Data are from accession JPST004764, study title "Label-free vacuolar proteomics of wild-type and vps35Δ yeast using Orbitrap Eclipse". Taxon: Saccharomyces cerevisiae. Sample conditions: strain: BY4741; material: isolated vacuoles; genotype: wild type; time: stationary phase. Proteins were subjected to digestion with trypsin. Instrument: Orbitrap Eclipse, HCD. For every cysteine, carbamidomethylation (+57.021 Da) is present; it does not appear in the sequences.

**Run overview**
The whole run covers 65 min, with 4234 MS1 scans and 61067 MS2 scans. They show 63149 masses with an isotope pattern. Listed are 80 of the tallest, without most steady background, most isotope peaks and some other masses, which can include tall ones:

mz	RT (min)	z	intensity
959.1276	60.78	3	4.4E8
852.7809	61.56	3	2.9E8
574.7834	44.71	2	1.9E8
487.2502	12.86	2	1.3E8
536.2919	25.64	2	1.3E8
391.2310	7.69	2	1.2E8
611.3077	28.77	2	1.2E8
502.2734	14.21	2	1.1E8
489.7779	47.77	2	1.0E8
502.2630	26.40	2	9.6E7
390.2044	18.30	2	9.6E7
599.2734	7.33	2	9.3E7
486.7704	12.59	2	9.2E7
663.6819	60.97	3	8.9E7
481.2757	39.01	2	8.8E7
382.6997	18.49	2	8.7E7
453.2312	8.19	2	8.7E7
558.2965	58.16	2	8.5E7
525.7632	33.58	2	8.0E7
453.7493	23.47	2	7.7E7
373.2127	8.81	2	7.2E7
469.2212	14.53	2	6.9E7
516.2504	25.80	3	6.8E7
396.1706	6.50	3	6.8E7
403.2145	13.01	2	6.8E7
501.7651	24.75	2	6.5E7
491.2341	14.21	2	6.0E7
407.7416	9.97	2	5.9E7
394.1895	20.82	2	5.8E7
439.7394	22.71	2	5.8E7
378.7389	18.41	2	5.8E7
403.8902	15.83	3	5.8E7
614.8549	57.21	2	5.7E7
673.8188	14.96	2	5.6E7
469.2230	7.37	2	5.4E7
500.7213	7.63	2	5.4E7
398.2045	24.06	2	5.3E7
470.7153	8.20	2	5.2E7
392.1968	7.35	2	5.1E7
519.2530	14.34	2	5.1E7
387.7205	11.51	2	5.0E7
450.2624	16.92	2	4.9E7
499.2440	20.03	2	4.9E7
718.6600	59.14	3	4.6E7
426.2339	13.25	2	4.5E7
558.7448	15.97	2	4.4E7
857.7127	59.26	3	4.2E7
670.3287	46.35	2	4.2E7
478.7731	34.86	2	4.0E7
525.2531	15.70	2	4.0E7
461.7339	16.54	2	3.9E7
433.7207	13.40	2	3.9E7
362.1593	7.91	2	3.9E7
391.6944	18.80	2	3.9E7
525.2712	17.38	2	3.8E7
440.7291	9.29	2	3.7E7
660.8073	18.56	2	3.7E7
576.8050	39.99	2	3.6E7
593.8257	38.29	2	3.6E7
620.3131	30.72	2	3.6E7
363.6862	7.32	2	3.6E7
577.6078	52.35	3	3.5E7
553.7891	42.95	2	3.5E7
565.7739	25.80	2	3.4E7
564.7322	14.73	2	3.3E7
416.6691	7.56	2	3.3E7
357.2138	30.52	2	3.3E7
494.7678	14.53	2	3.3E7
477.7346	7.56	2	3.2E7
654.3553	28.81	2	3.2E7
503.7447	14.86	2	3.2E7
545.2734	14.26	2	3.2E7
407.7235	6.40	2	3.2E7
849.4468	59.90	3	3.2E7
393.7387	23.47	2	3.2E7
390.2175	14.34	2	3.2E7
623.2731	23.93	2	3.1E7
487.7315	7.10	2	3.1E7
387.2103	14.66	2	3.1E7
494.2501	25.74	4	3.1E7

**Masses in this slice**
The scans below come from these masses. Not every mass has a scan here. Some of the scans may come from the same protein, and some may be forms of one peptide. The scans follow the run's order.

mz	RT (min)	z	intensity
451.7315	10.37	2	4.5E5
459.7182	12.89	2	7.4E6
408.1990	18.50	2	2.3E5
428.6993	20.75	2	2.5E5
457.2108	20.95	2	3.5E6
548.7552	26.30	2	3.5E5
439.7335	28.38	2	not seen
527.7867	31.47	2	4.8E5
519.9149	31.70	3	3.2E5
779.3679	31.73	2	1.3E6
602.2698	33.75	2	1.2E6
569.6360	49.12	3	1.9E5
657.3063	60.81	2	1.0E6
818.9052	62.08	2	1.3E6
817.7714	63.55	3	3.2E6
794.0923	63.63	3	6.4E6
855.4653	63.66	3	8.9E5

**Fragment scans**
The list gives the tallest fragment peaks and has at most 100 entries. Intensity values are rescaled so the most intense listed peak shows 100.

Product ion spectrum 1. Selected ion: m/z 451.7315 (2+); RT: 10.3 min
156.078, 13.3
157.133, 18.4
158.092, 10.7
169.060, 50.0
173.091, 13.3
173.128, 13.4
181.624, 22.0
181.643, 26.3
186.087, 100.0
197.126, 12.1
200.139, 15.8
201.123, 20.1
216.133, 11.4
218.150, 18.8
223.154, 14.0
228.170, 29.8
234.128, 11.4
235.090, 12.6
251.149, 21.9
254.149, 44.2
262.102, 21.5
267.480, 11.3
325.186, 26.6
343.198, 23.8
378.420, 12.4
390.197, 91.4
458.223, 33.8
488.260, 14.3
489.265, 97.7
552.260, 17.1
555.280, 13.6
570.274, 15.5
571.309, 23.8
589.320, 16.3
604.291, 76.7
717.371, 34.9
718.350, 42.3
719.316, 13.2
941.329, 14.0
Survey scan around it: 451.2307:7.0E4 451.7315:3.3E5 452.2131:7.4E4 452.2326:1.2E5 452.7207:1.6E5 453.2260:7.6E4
Assignment: ANIDVKDQ
Estimated probability: 0.50
Alternatives: ANLDVKDQ (0.50)
Source protein: Enolase 2 (ENO2, P00925) (or a close relative)
Interpreted peaks (top candidate): 186.087 (b2+) | 489.265 (y4+) | 390.197 (y3+) | 604.291 (y5+) | 169.060 (b2-NH3+) | 717.371 (y6+) | 458.223 (int. DVKD) | 228.170 (int. VK) | 343.198 (int. DVK) | 262.102 (y2+) | 158.092 (a2+)

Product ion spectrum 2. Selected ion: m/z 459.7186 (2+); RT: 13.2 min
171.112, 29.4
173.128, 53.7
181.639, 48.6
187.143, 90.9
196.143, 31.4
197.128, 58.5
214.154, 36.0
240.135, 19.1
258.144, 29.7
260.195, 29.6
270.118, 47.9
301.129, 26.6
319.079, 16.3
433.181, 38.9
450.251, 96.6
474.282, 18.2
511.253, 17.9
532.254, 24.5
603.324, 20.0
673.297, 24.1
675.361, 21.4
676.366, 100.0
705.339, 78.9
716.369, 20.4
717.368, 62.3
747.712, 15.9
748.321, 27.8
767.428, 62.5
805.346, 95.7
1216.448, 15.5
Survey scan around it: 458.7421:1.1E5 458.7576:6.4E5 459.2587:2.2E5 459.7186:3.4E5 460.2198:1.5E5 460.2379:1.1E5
Assignment: IGSEVYHN
Estimated probability: 0.99
Alternatives: none in contention
Source protein: Enolase 2 (ENO2, P00925) (or a close relative)
Interpreted peaks: 805.346 (y7+) | 270.118 (y2+) | 433.181 (y3+) | 258.144 (b3+) | 171.112 (b2+) | 748.321 (y6+) | 532.254 (y4+) | 240.135 (b3-H2O+)

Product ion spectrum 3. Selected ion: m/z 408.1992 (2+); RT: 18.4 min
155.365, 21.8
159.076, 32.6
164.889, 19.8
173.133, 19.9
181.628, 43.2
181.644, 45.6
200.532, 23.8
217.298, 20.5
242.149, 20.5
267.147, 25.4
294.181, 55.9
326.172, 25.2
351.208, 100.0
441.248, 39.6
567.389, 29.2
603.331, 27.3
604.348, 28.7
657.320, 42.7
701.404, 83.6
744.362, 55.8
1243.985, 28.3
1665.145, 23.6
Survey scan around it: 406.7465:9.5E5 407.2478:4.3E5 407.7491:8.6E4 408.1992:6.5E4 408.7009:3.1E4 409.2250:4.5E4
Assignment: ASSEFFK
Estimated probability: 0.98
Alternatives: none in contention
Source protein: Enolase 2 (ENO2, P00925) (or a close relative)
Interpreted peaks: 294.181 (y2+) | 744.362 (y6+) | 657.320 (y5+) | 441.248 (y3+) | 159.076 (b2+)

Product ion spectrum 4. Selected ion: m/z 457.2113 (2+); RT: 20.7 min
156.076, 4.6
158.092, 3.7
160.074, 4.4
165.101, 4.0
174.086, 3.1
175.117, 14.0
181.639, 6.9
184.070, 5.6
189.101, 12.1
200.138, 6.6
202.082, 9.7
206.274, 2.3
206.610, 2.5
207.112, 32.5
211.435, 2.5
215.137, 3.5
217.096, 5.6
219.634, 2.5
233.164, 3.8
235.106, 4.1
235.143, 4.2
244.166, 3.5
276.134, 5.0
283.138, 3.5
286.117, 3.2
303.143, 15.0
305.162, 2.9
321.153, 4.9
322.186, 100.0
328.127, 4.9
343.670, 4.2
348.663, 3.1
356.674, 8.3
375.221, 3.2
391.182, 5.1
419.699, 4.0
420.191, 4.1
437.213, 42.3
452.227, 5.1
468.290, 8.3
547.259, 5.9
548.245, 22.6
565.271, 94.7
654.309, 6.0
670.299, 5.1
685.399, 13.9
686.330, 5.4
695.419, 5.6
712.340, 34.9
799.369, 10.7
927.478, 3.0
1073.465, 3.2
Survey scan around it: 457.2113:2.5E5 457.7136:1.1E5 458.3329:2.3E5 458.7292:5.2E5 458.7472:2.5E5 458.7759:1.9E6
Assignment: GGSFQDFR
Estimated probability: 0.99
Alternatives: none in contention
Source protein: Autophagy-related protein 27 (ATG27, P46989)
Interpreted peaks: 322.186 (y2+) | 565.271 (y4+) | 437.213 (y3+) | 712.340 (y5+) | 207.112 (int. SF-CO) | 548.245 (y4-NH3+) | 175.117 (y1+) | 799.369 (y6+) | 202.082 (b3+) | 356.674 (y5++) | 547.259 (y4-H2O+) | 184.070 (b3-H2O+) | 217.096 (int. SF-H2O) | 391.182 (y6-H2O++) | 276.134 (int. FQ) | 420.191 (y3-NH3+) | 235.106 (int. SF) | 419.699 (y7-H2O++) | 158.092 (y1-NH3+) | 283.138 (y4++) | 174.086 (a3+) | 305.162 (y2-NH3+)

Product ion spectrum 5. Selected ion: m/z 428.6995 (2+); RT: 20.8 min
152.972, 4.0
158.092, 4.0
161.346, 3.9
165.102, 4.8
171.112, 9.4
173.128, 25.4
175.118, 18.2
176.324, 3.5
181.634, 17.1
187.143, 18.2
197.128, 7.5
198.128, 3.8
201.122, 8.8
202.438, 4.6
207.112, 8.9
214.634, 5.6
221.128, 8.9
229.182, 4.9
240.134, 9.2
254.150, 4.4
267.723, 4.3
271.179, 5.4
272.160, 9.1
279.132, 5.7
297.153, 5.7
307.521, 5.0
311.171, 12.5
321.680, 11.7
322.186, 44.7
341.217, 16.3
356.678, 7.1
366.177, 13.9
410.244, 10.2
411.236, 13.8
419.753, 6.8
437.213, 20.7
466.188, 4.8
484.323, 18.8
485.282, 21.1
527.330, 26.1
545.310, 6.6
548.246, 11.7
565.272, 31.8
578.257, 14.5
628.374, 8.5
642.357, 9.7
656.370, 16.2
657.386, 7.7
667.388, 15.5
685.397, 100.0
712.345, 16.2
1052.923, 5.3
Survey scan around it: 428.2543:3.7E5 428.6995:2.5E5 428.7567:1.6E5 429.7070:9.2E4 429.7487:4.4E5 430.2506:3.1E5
Relative to scan 4, the neutral mass is about 57.02 Da lighter. Shared peaks include that scan's y1+, y2+, y3+, y4+ and y5+.
Assignment: GSFQDFR
Estimated probability: 0.99
Alternatives: none in contention
Source protein: Autophagy-related protein 27 (ATG27, P46989)
Interpreted peaks: 322.186 (y2+) | 565.272 (y4+) | 437.213 (y3+) | 175.118 (y1+) | 712.345 (y5+) | 548.246 (y4-NH3+) | 158.092 (y1-NH3+)

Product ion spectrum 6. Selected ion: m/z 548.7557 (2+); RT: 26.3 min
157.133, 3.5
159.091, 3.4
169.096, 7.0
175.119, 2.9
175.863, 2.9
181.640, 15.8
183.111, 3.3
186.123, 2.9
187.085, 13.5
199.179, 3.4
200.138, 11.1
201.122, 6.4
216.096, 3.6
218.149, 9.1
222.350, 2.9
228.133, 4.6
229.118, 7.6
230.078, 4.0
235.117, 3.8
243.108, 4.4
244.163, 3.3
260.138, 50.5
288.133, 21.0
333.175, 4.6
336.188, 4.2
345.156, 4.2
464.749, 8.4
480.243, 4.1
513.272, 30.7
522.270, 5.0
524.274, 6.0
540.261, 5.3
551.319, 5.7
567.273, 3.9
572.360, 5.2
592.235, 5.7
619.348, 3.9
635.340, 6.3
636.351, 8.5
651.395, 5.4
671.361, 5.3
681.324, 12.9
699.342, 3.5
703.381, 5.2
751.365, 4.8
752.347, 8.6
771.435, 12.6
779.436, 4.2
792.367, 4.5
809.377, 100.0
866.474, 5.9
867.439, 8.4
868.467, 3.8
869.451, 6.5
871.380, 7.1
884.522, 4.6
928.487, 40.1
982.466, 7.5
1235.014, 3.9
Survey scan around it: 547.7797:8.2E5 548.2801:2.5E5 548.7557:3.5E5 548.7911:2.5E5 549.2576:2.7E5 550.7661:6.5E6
Assignment: TWGANSFDAK
Estimated probability: 0.99
Alternatives: none in contention
Source protein: Autophagy-related protein 27 (ATG27, P46989)
Interpreted peaks: 809.377 (y8+) | 260.138 (a2+) | 288.133 (b2+) | 681.324 (y6+) | 200.138 (y2-H2O+) | 218.149 (y2+) | 752.347 (y7+) | 201.122 (y2-NH3+) | 333.175 (y3+) | 243.108 (int. GAN) | 345.156 (b3+) | 480.243 (y4+) | 567.273 (y5+) | 159.091 (imm W)

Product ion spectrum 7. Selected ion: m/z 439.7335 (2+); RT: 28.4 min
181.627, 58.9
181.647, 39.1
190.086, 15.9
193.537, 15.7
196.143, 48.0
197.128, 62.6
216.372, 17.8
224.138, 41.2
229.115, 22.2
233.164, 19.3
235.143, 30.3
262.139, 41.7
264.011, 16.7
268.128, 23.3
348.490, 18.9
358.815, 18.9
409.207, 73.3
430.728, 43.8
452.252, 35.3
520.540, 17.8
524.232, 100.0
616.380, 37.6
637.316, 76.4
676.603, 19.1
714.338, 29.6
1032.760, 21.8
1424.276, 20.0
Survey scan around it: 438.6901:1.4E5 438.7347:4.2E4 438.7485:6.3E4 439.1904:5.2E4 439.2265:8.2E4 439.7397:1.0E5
Assignment: QIIDFDK
Estimated probability: 0.98
Alternatives: none in contention
Source protein: Autophagy-related protein 27 (ATG27, P46989)
Interpreted peaks: 524.232 (y4+) | 637.316 (y5+) | 409.207 (y3+) | 430.728 (prec-H2O++) | 262.139 (y2+) | 224.138 (b2-H2O+) | 452.252 (b4-H2O+) | 714.338 (b6-H2O+)

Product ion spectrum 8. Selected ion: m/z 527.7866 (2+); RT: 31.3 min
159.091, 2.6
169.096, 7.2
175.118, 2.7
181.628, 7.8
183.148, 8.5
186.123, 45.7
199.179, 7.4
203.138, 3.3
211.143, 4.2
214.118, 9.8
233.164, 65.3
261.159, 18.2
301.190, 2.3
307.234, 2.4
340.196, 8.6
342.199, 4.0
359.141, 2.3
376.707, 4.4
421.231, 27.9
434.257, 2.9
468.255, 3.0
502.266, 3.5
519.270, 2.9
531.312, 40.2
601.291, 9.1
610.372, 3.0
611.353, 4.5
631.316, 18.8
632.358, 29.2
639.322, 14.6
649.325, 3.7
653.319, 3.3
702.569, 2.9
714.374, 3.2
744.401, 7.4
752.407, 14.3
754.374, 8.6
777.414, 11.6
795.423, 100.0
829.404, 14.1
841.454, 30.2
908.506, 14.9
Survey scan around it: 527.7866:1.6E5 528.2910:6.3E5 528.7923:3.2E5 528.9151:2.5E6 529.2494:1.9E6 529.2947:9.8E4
Assignment: NVPLYQHLA
Estimated probability: 0.99
Alternatives: none in contention
Source protein: Enolase 2 (ENO2, P00925)
Interpreted peaks: 186.123 (a2+) | 841.454 (y7+) | 421.231 (y7++) | 631.316 (y5+) | 639.322 (int. PLYQH) | 752.407 (int. PLYQHL) | 214.118 (b2+) | 340.196 (y3+) | 744.401 (y6+) | 502.266 (int. PLYQ) | 203.138 (y2+) | 468.255 (y4+) | 519.270 (prec-NH3++)

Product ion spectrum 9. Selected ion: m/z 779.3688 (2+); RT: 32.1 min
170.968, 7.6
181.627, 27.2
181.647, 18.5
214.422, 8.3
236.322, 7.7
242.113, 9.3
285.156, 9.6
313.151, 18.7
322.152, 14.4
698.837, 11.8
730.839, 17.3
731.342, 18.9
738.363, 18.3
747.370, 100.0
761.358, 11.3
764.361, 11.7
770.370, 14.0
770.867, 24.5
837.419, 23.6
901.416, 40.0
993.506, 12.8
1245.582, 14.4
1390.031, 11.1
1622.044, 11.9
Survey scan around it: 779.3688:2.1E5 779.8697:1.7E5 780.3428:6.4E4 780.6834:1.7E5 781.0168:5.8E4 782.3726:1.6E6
Assignment: PSGASTGVHEALEM[Oxidation]R
Estimated probability: 0.90
Alternatives: none in contention
Source protein: Enolase 2 (ENO2, P00925) (or a close relative)
Interpreted peaks: 747.370 (prec-CH4SO++) | 901.416 (y7+) | 770.867 (prec-H2O++ iso1) | 837.419 (y7-CH4SO+) | 731.342 (y14++ iso1) | 313.151 (b4+) | 730.839 (y14++) | 1245.582 (y11+) | 322.152 (y2+) | 770.370 (prec-H2O++) | 993.506 (y9-CH4SO+) | 698.837 (y14-CH4SO++) | 764.361 (y6+) | 285.156 (a4+) | 242.113 (b3+)

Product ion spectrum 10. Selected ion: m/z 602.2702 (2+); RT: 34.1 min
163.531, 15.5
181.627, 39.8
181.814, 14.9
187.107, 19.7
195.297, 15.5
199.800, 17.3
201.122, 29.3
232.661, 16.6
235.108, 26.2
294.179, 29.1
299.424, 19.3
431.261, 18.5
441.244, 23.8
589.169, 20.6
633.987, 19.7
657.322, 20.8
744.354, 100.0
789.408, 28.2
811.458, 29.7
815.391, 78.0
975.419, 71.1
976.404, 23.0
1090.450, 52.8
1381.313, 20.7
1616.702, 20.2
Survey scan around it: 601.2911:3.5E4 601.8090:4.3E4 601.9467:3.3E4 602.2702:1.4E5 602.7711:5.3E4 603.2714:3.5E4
Compared with scan 3, the neutral mass is about 388.14 Da heavier. Shared peaks include that scan's y2+, y3+, y5+ and y6+.
Assignment: LDCASSEFFK
Estimated probability: 0.99
Alternatives: none in contention
Source protein: Enolase 2 (ENO2, P00925) (or a close relative)
Interpreted peaks: 744.354 (y6+) | 815.391 (y7+) | 975.419 (y8+) | 1090.450 (y9+) | 201.122 (a2+) | 294.179 (y2+) | 441.244 (y3+) | 657.322 (y5+)

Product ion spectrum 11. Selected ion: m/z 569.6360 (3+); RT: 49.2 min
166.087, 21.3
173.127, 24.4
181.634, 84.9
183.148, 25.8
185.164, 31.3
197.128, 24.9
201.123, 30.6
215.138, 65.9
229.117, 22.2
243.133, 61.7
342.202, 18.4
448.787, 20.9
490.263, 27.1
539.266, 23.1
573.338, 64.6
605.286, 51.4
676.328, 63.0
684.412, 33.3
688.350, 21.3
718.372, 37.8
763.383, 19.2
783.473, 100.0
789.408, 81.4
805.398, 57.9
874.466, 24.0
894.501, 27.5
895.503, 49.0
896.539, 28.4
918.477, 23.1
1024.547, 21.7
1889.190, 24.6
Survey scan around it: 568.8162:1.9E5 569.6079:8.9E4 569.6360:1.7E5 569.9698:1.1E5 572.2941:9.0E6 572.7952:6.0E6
Assignment: KAVDDFLISLDGTANK
Estimated probability: 0.45
Alternatives: KAVDDFLLSLDGTANK (0.45)
Source protein: Enolase 2 (ENO2, P00925) (or a close relative)
Interpreted peaks (top candidate): 789.408 (b7+) | 676.328 (b6+) | 805.398 (y8+) | 605.286 (y6+) | 718.372 (y7+) | 490.263 (y5+) | 918.477 (y9+) | 688.350 (b13++)

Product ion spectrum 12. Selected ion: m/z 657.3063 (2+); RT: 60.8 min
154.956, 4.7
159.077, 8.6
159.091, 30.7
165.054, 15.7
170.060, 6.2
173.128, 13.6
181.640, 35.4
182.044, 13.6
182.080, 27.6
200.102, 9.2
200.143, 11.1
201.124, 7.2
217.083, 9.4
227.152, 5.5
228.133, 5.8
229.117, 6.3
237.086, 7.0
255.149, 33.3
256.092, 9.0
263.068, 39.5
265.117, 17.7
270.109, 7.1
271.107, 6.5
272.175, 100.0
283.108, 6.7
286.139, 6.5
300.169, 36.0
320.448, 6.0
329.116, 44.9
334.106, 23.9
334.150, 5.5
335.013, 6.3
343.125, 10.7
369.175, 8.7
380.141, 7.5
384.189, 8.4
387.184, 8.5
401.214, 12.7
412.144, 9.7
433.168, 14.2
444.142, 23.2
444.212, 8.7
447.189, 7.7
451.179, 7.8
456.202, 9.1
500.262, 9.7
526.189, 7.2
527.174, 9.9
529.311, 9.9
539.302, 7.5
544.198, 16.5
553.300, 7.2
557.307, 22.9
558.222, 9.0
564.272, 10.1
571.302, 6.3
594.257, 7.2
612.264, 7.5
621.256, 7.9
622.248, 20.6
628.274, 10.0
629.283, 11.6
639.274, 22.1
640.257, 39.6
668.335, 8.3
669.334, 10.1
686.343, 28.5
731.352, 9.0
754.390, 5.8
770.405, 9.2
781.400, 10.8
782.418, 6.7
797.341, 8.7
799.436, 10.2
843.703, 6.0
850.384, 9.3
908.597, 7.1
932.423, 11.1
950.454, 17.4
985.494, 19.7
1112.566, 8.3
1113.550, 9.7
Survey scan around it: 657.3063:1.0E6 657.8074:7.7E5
Assignment: WLTGVELADM[Oxidation]Y
Estimated probability: 0.99
Alternatives: none in contention
Source protein: Enolase 2 (ENO2, P00925)
Interpreted peaks: 272.175 (a2+) | 329.116 (y2+) | 300.169 (b2+) | 159.091 (imm W) | 686.343 (b6+) | 182.080 (y1+) | 334.106 (int. ADM[Oxidation]) | 444.142 (y3+) | 557.307 (b5+) | 985.494 (b9+) | 265.117 (y2-CH4SO+) | 401.214 (b3+) | 799.436 (b7+) | 529.311 (a5+) | 387.184 (int. TGVE) | 668.335 (b6-H2O+) | 451.179 (y4-CH4SO+) | 447.189 (int. LADM[Oxidation]) | 539.302 (b5-H2O+) | 380.141 (y3-CH4SO+) | 286.139 (int. GVE)

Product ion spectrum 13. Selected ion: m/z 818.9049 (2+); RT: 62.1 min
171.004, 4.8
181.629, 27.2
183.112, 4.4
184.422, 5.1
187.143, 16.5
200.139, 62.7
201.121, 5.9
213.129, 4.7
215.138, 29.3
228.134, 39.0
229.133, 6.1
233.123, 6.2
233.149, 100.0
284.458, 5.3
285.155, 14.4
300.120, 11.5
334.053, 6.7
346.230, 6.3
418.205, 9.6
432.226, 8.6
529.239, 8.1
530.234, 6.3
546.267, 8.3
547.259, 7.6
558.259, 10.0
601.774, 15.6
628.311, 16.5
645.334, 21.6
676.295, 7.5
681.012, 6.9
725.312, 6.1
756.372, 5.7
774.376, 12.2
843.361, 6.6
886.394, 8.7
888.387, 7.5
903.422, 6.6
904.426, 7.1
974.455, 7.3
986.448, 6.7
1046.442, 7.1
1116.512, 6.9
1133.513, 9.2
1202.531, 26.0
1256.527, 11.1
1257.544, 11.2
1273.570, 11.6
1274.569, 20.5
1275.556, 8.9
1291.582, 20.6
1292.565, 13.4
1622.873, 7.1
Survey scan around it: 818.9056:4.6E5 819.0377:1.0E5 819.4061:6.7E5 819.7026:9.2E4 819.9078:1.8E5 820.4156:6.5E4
Assignment: NIGFNVEETESALTL
Estimated probability: 0.99
Alternatives: none in contention
Source protein: Autophagy-related protein 27 (ATG27, P46989)
Interpreted peaks: 233.149 (y2+) | 200.139 (a2+) | 228.134 (b2+) | 215.138 (y2-H2O+) | 1202.531 (b11-H2O+) | 645.334 (b6+) | 1291.582 (b12+) | 628.311 (b6-NH3+) | 285.155 (b3+) | 774.376 (b7+) | 1273.570 (b12-H2O+) | 418.205 (int. GFNV) | 1133.513 (b10+) | 886.394 (b8-NH3+) | 432.226 (b4+) | 546.267 (b5+) | 529.239 (b5-NH3+) | 974.455 (y9-H2O+) | 904.426 (b8+ iso1) | 986.448 (b9-H2O+) | 903.422 (b8+) | 346.230 (y3+) | 756.372 (b7-H2O+)

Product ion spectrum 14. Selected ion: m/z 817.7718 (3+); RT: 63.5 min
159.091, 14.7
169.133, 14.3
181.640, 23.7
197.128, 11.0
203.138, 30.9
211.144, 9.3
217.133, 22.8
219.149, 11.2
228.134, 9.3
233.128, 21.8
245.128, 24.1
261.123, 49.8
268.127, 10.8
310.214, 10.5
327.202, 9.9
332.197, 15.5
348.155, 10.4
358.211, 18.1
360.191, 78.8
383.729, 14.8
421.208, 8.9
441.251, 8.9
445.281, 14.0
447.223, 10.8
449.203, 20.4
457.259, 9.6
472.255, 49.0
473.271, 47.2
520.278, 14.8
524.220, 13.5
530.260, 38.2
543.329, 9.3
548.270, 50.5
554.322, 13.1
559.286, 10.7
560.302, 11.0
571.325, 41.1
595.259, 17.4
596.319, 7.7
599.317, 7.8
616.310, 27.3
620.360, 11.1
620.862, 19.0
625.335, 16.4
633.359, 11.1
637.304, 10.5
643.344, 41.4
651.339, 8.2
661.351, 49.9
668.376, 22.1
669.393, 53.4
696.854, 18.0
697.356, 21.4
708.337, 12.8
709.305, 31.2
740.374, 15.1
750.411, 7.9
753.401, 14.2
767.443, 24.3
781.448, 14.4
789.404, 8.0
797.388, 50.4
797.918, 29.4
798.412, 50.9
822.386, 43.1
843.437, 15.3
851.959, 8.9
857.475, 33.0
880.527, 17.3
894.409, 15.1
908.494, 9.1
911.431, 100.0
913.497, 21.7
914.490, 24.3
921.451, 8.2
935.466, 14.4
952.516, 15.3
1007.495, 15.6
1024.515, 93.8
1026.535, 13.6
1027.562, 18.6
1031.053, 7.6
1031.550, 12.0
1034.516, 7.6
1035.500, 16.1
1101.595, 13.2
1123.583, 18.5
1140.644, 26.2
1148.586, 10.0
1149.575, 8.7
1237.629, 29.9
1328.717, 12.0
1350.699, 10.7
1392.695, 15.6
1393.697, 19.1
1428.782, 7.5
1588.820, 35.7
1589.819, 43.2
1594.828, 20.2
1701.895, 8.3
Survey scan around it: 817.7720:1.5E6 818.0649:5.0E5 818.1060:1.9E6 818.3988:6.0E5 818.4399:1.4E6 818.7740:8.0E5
Assignment: TSPYVLPVPFLNVLNGGSHAGGALA
Estimated probability: 0.99
Alternatives: none in contention
Source protein: Enolase 2 (ENO2, P00925) (or a close relative)
Interpreted peaks: 911.431 (y11+) | 1024.515 (y12+) | 360.191 (int. PYV) | 669.393 (int. PYVLPV) | 798.412 (y17++ iso1) | 548.270 (b5+) | 797.388 (y10+) | 661.351 (b6+) | 472.255 (int. PFLN) | 473.271 (int. PYVL) | 643.344 (b6-H2O+) | 571.325 (int. PFLNV) | 530.260 (b5-H2O+) | 857.475 (b8+) | 203.138 (y2+) | 1237.629 (y14+) | 797.918 (y17++) | 668.376 (int. PVPFLN) | 449.203 (b4+) | 1594.828 (y17+) | 1123.583 (y13+) | 358.211 (int. PFL) | 1007.495 (y12-NH3+) | 952.516 (y20++) | 740.374 (y9+) | 894.409 (y11-NH3+) | 520.278 (a5+) | 1101.595 (b10+) | 1328.717 (b12+) | 633.359 (a6+) | 268.127 (b3-H2O+) | 447.223 (int. SPYV) | 1350.699 (y15+) | 310.214 (int. VLP) | 348.155 (int. SPY) | 327.202 (int. LNV) | 441.251 (int. PVPF) | 421.208 (a4+) | 789.404 (y17-NH3++) | 596.319 (y7+)

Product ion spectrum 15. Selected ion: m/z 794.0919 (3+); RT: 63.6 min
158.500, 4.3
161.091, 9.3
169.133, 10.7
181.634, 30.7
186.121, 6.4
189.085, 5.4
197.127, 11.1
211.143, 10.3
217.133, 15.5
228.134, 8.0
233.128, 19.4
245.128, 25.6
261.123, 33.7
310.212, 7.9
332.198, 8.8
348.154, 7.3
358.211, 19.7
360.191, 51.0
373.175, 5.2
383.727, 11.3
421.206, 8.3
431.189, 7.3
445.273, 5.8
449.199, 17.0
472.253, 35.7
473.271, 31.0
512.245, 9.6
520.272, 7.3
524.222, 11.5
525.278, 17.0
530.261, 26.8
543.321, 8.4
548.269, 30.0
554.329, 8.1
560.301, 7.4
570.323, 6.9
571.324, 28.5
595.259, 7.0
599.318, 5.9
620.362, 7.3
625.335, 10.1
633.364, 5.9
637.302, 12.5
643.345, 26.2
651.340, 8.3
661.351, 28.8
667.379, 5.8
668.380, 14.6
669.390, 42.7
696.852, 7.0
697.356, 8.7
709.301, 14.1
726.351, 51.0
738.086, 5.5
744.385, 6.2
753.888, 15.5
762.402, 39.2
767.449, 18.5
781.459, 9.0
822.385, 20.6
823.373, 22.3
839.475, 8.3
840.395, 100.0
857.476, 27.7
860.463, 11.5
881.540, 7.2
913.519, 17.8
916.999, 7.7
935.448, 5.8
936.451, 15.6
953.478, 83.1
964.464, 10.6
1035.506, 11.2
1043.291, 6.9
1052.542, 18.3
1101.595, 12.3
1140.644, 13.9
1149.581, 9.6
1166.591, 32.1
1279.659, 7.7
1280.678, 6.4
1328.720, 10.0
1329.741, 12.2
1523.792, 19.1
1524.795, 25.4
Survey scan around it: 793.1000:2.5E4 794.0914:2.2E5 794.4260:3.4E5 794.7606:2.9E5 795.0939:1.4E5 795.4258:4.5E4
Against scan 14, the neutral mass is about 71.04 Da lighter. Shared peaks include that scan's b4+, b5+, b6+, b8+, b10+ and b12+. Moved by the same mass: that scan's y7+ to 525.278 (y6+ here), y10+ to 726.351 (y9+ here), y11+ to 840.395 (y10+ here), y12+ to 953.478 (y11+ here), y13+ to 1052.542 (y12+ here).
Assignment: TSPYVLPVPFLNVLNGGSHAGGAL
Estimated probability: 0.99
Alternatives: none in contention
Source protein: Enolase 2 (ENO2, P00925) (or a close relative)
Interpreted peaks: 840.395 (y10+) | 953.478 (y11+) | 360.191 (int. PYV) | 726.351 (y9+) | 669.390 (int. PYVLPV) | 762.402 (y16++) | 472.253 (int. PFLN) | 261.123 (int. PY) | 1166.591 (y13+) | 473.271 (int. PYVL) | 548.269 (b5+) | 661.351 (b6+) | 571.324 (int. PFLNV) | 857.476 (b8+) | 530.261 (b5-H2O+) | 643.345 (b6-H2O+) | 245.128 (int. PF) | 1524.795 (y16+ iso1) | 823.373 (y10-NH3+) | 822.385 (y10-H2O+) | 358.211 (int. PFL) | 233.128 (int. PY-CO) | 1523.792 (y16+) | 1052.542 (y12+) | 525.278 (y6+) | 449.199 (b4+) | 936.451 (y11-NH3+) | 217.133 (int. PF-CO) | 753.888 (y16-NH3++) | 668.380 (int. PVPFLN) | 1101.595 (b10+) | 860.463 (y18++) | 1035.506 (y12-NH3+) | 197.127 (int. PV) | 169.133 (int. PV-CO) | 211.143 (int. LP) | 1328.720 (b12+) | 1149.581 (y13-NH3+) | 161.091 (a2+) | 421.206 (a4+) | 839.475 (b8-H2O+) | 554.329 (int. PVPFL) | 228.134 (int. LN) | 310.212 (int. VLP) | 1279.659 (y14+) | 916.999 (y19++) | 520.272 (a5+) | 431.189 (b4-H2O+) | 348.154 (int. SPY) | 570.323 (int. PYVLP) | 189.085 (b2+)

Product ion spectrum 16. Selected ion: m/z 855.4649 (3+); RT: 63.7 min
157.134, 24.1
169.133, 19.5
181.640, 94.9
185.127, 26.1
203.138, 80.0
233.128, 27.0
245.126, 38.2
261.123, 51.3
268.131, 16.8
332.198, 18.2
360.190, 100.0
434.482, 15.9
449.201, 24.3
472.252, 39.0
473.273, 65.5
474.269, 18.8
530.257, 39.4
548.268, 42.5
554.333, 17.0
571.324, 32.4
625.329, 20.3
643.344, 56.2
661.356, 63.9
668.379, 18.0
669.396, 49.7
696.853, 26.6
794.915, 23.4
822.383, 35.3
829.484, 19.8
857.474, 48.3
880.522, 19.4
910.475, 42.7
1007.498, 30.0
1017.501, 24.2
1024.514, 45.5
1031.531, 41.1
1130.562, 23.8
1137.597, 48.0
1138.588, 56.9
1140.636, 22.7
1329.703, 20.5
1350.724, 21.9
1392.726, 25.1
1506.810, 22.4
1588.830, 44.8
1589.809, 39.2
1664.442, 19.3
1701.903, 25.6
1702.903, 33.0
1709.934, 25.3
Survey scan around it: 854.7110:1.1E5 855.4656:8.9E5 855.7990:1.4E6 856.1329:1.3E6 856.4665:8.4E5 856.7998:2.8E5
Compared with scan 14, the neutral mass is about 113.08 Da heavier. The peaks in common include that scan's b4+, b5+, b6+ and b8+. Shifted by that mass: scan 14's y10+ to 910.475 (y11+ here), y11+ to 1024.514 (y12+ here), y12+ to 1137.597 (y13+ here).
Assignment: TSPYVLPVPFLNVLNGGSHAGGALAL
Estimated probability: 0.90
Alternatives: none in contention
Source protein: Enolase 2 (ENO2, P00925) (or a close relative)
Interpreted peaks: 360.190 (int. PYV) | 203.138 (y2+) | 473.273 (int. PYVL) | 661.356 (b6+) | 643.344 (b6-H2O+) | 669.396 (int. PYVLPV) | 857.474 (b8+) | 1137.597 (y13+) | 1024.514 (y12+) | 910.475 (y11+) | 548.268 (b5+) | 530.257 (b5-H2O+) | 472.252 (int. PFLN) | 571.324 (int. PFLNV) | 1007.498 (y12-NH3+) | 185.127 (y2-H2O+) | 449.201 (b4+) | 829.484 (a8+) | 474.269 (int. FLNV) | 668.379 (int. PVPFLN) | 554.333 (int. PVPFL) | 268.131 (b3-H2O+)

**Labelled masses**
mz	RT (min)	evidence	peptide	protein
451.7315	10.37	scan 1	ANIDVKDQ (I or L uncertain)	ENO2 (or a close relative)
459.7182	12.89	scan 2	IGSEVYHN	ENO2 (or a close relative)
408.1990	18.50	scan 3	ASSEFFK	ENO2 (or a close relative)
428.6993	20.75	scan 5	GSFQDFR	ATG27
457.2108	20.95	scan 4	GGSFQDFR	ATG27
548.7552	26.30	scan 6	TWGANSFDAK	ATG27
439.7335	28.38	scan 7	QIIDFDK	ATG27
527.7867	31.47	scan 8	NVPLYQHLA	ENO2
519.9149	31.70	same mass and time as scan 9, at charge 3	PSGASTGVHEALEM[Oxidation]R	ENO2 (or a close relative)
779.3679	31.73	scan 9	PSGASTGVHEALEM[Oxidation]R	ENO2 (or a close relative)
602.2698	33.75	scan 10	LDCASSEFFK	ENO2 (or a close relative)
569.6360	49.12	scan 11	KAVDDFLISLDGTANK (I or L uncertain)	ENO2 (or a close relative)
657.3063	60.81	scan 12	WLTGVELADM[Oxidation]Y	ENO2
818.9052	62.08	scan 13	NIGFNVEETESALTL	ATG27
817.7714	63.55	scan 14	TSPYVLPVPFLNVLNGGSHAGGALA	ENO2 (or a close relative)
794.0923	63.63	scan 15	TSPYVLPVPFLNVLNGGSHAGGAL	ENO2 (or a close relative)
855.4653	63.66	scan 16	TSPYVLPVPFLNVLNGGSHAGGALAL	ENO2 (or a close relative)

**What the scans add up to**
- Scans 1, 2, 3, 8, 9, 10, 11, 12, 14, 15 and 16: 11 peptides of Enolase 2 (ENO2, P00925). These scans cover residues 36-50, 80-103, 127-135, 142-167, 186-193, 246-255 and 273-283 of its 437 residues. 9 of the peptides could also come from a close relative.
- Scans 4, 5, 6, 7 and 13: 5 peptides of Autophagy-related protein 27 (ATG27, P46989). These scans cover residues 94-115, 121-130 and 225-232 of its 271 residues.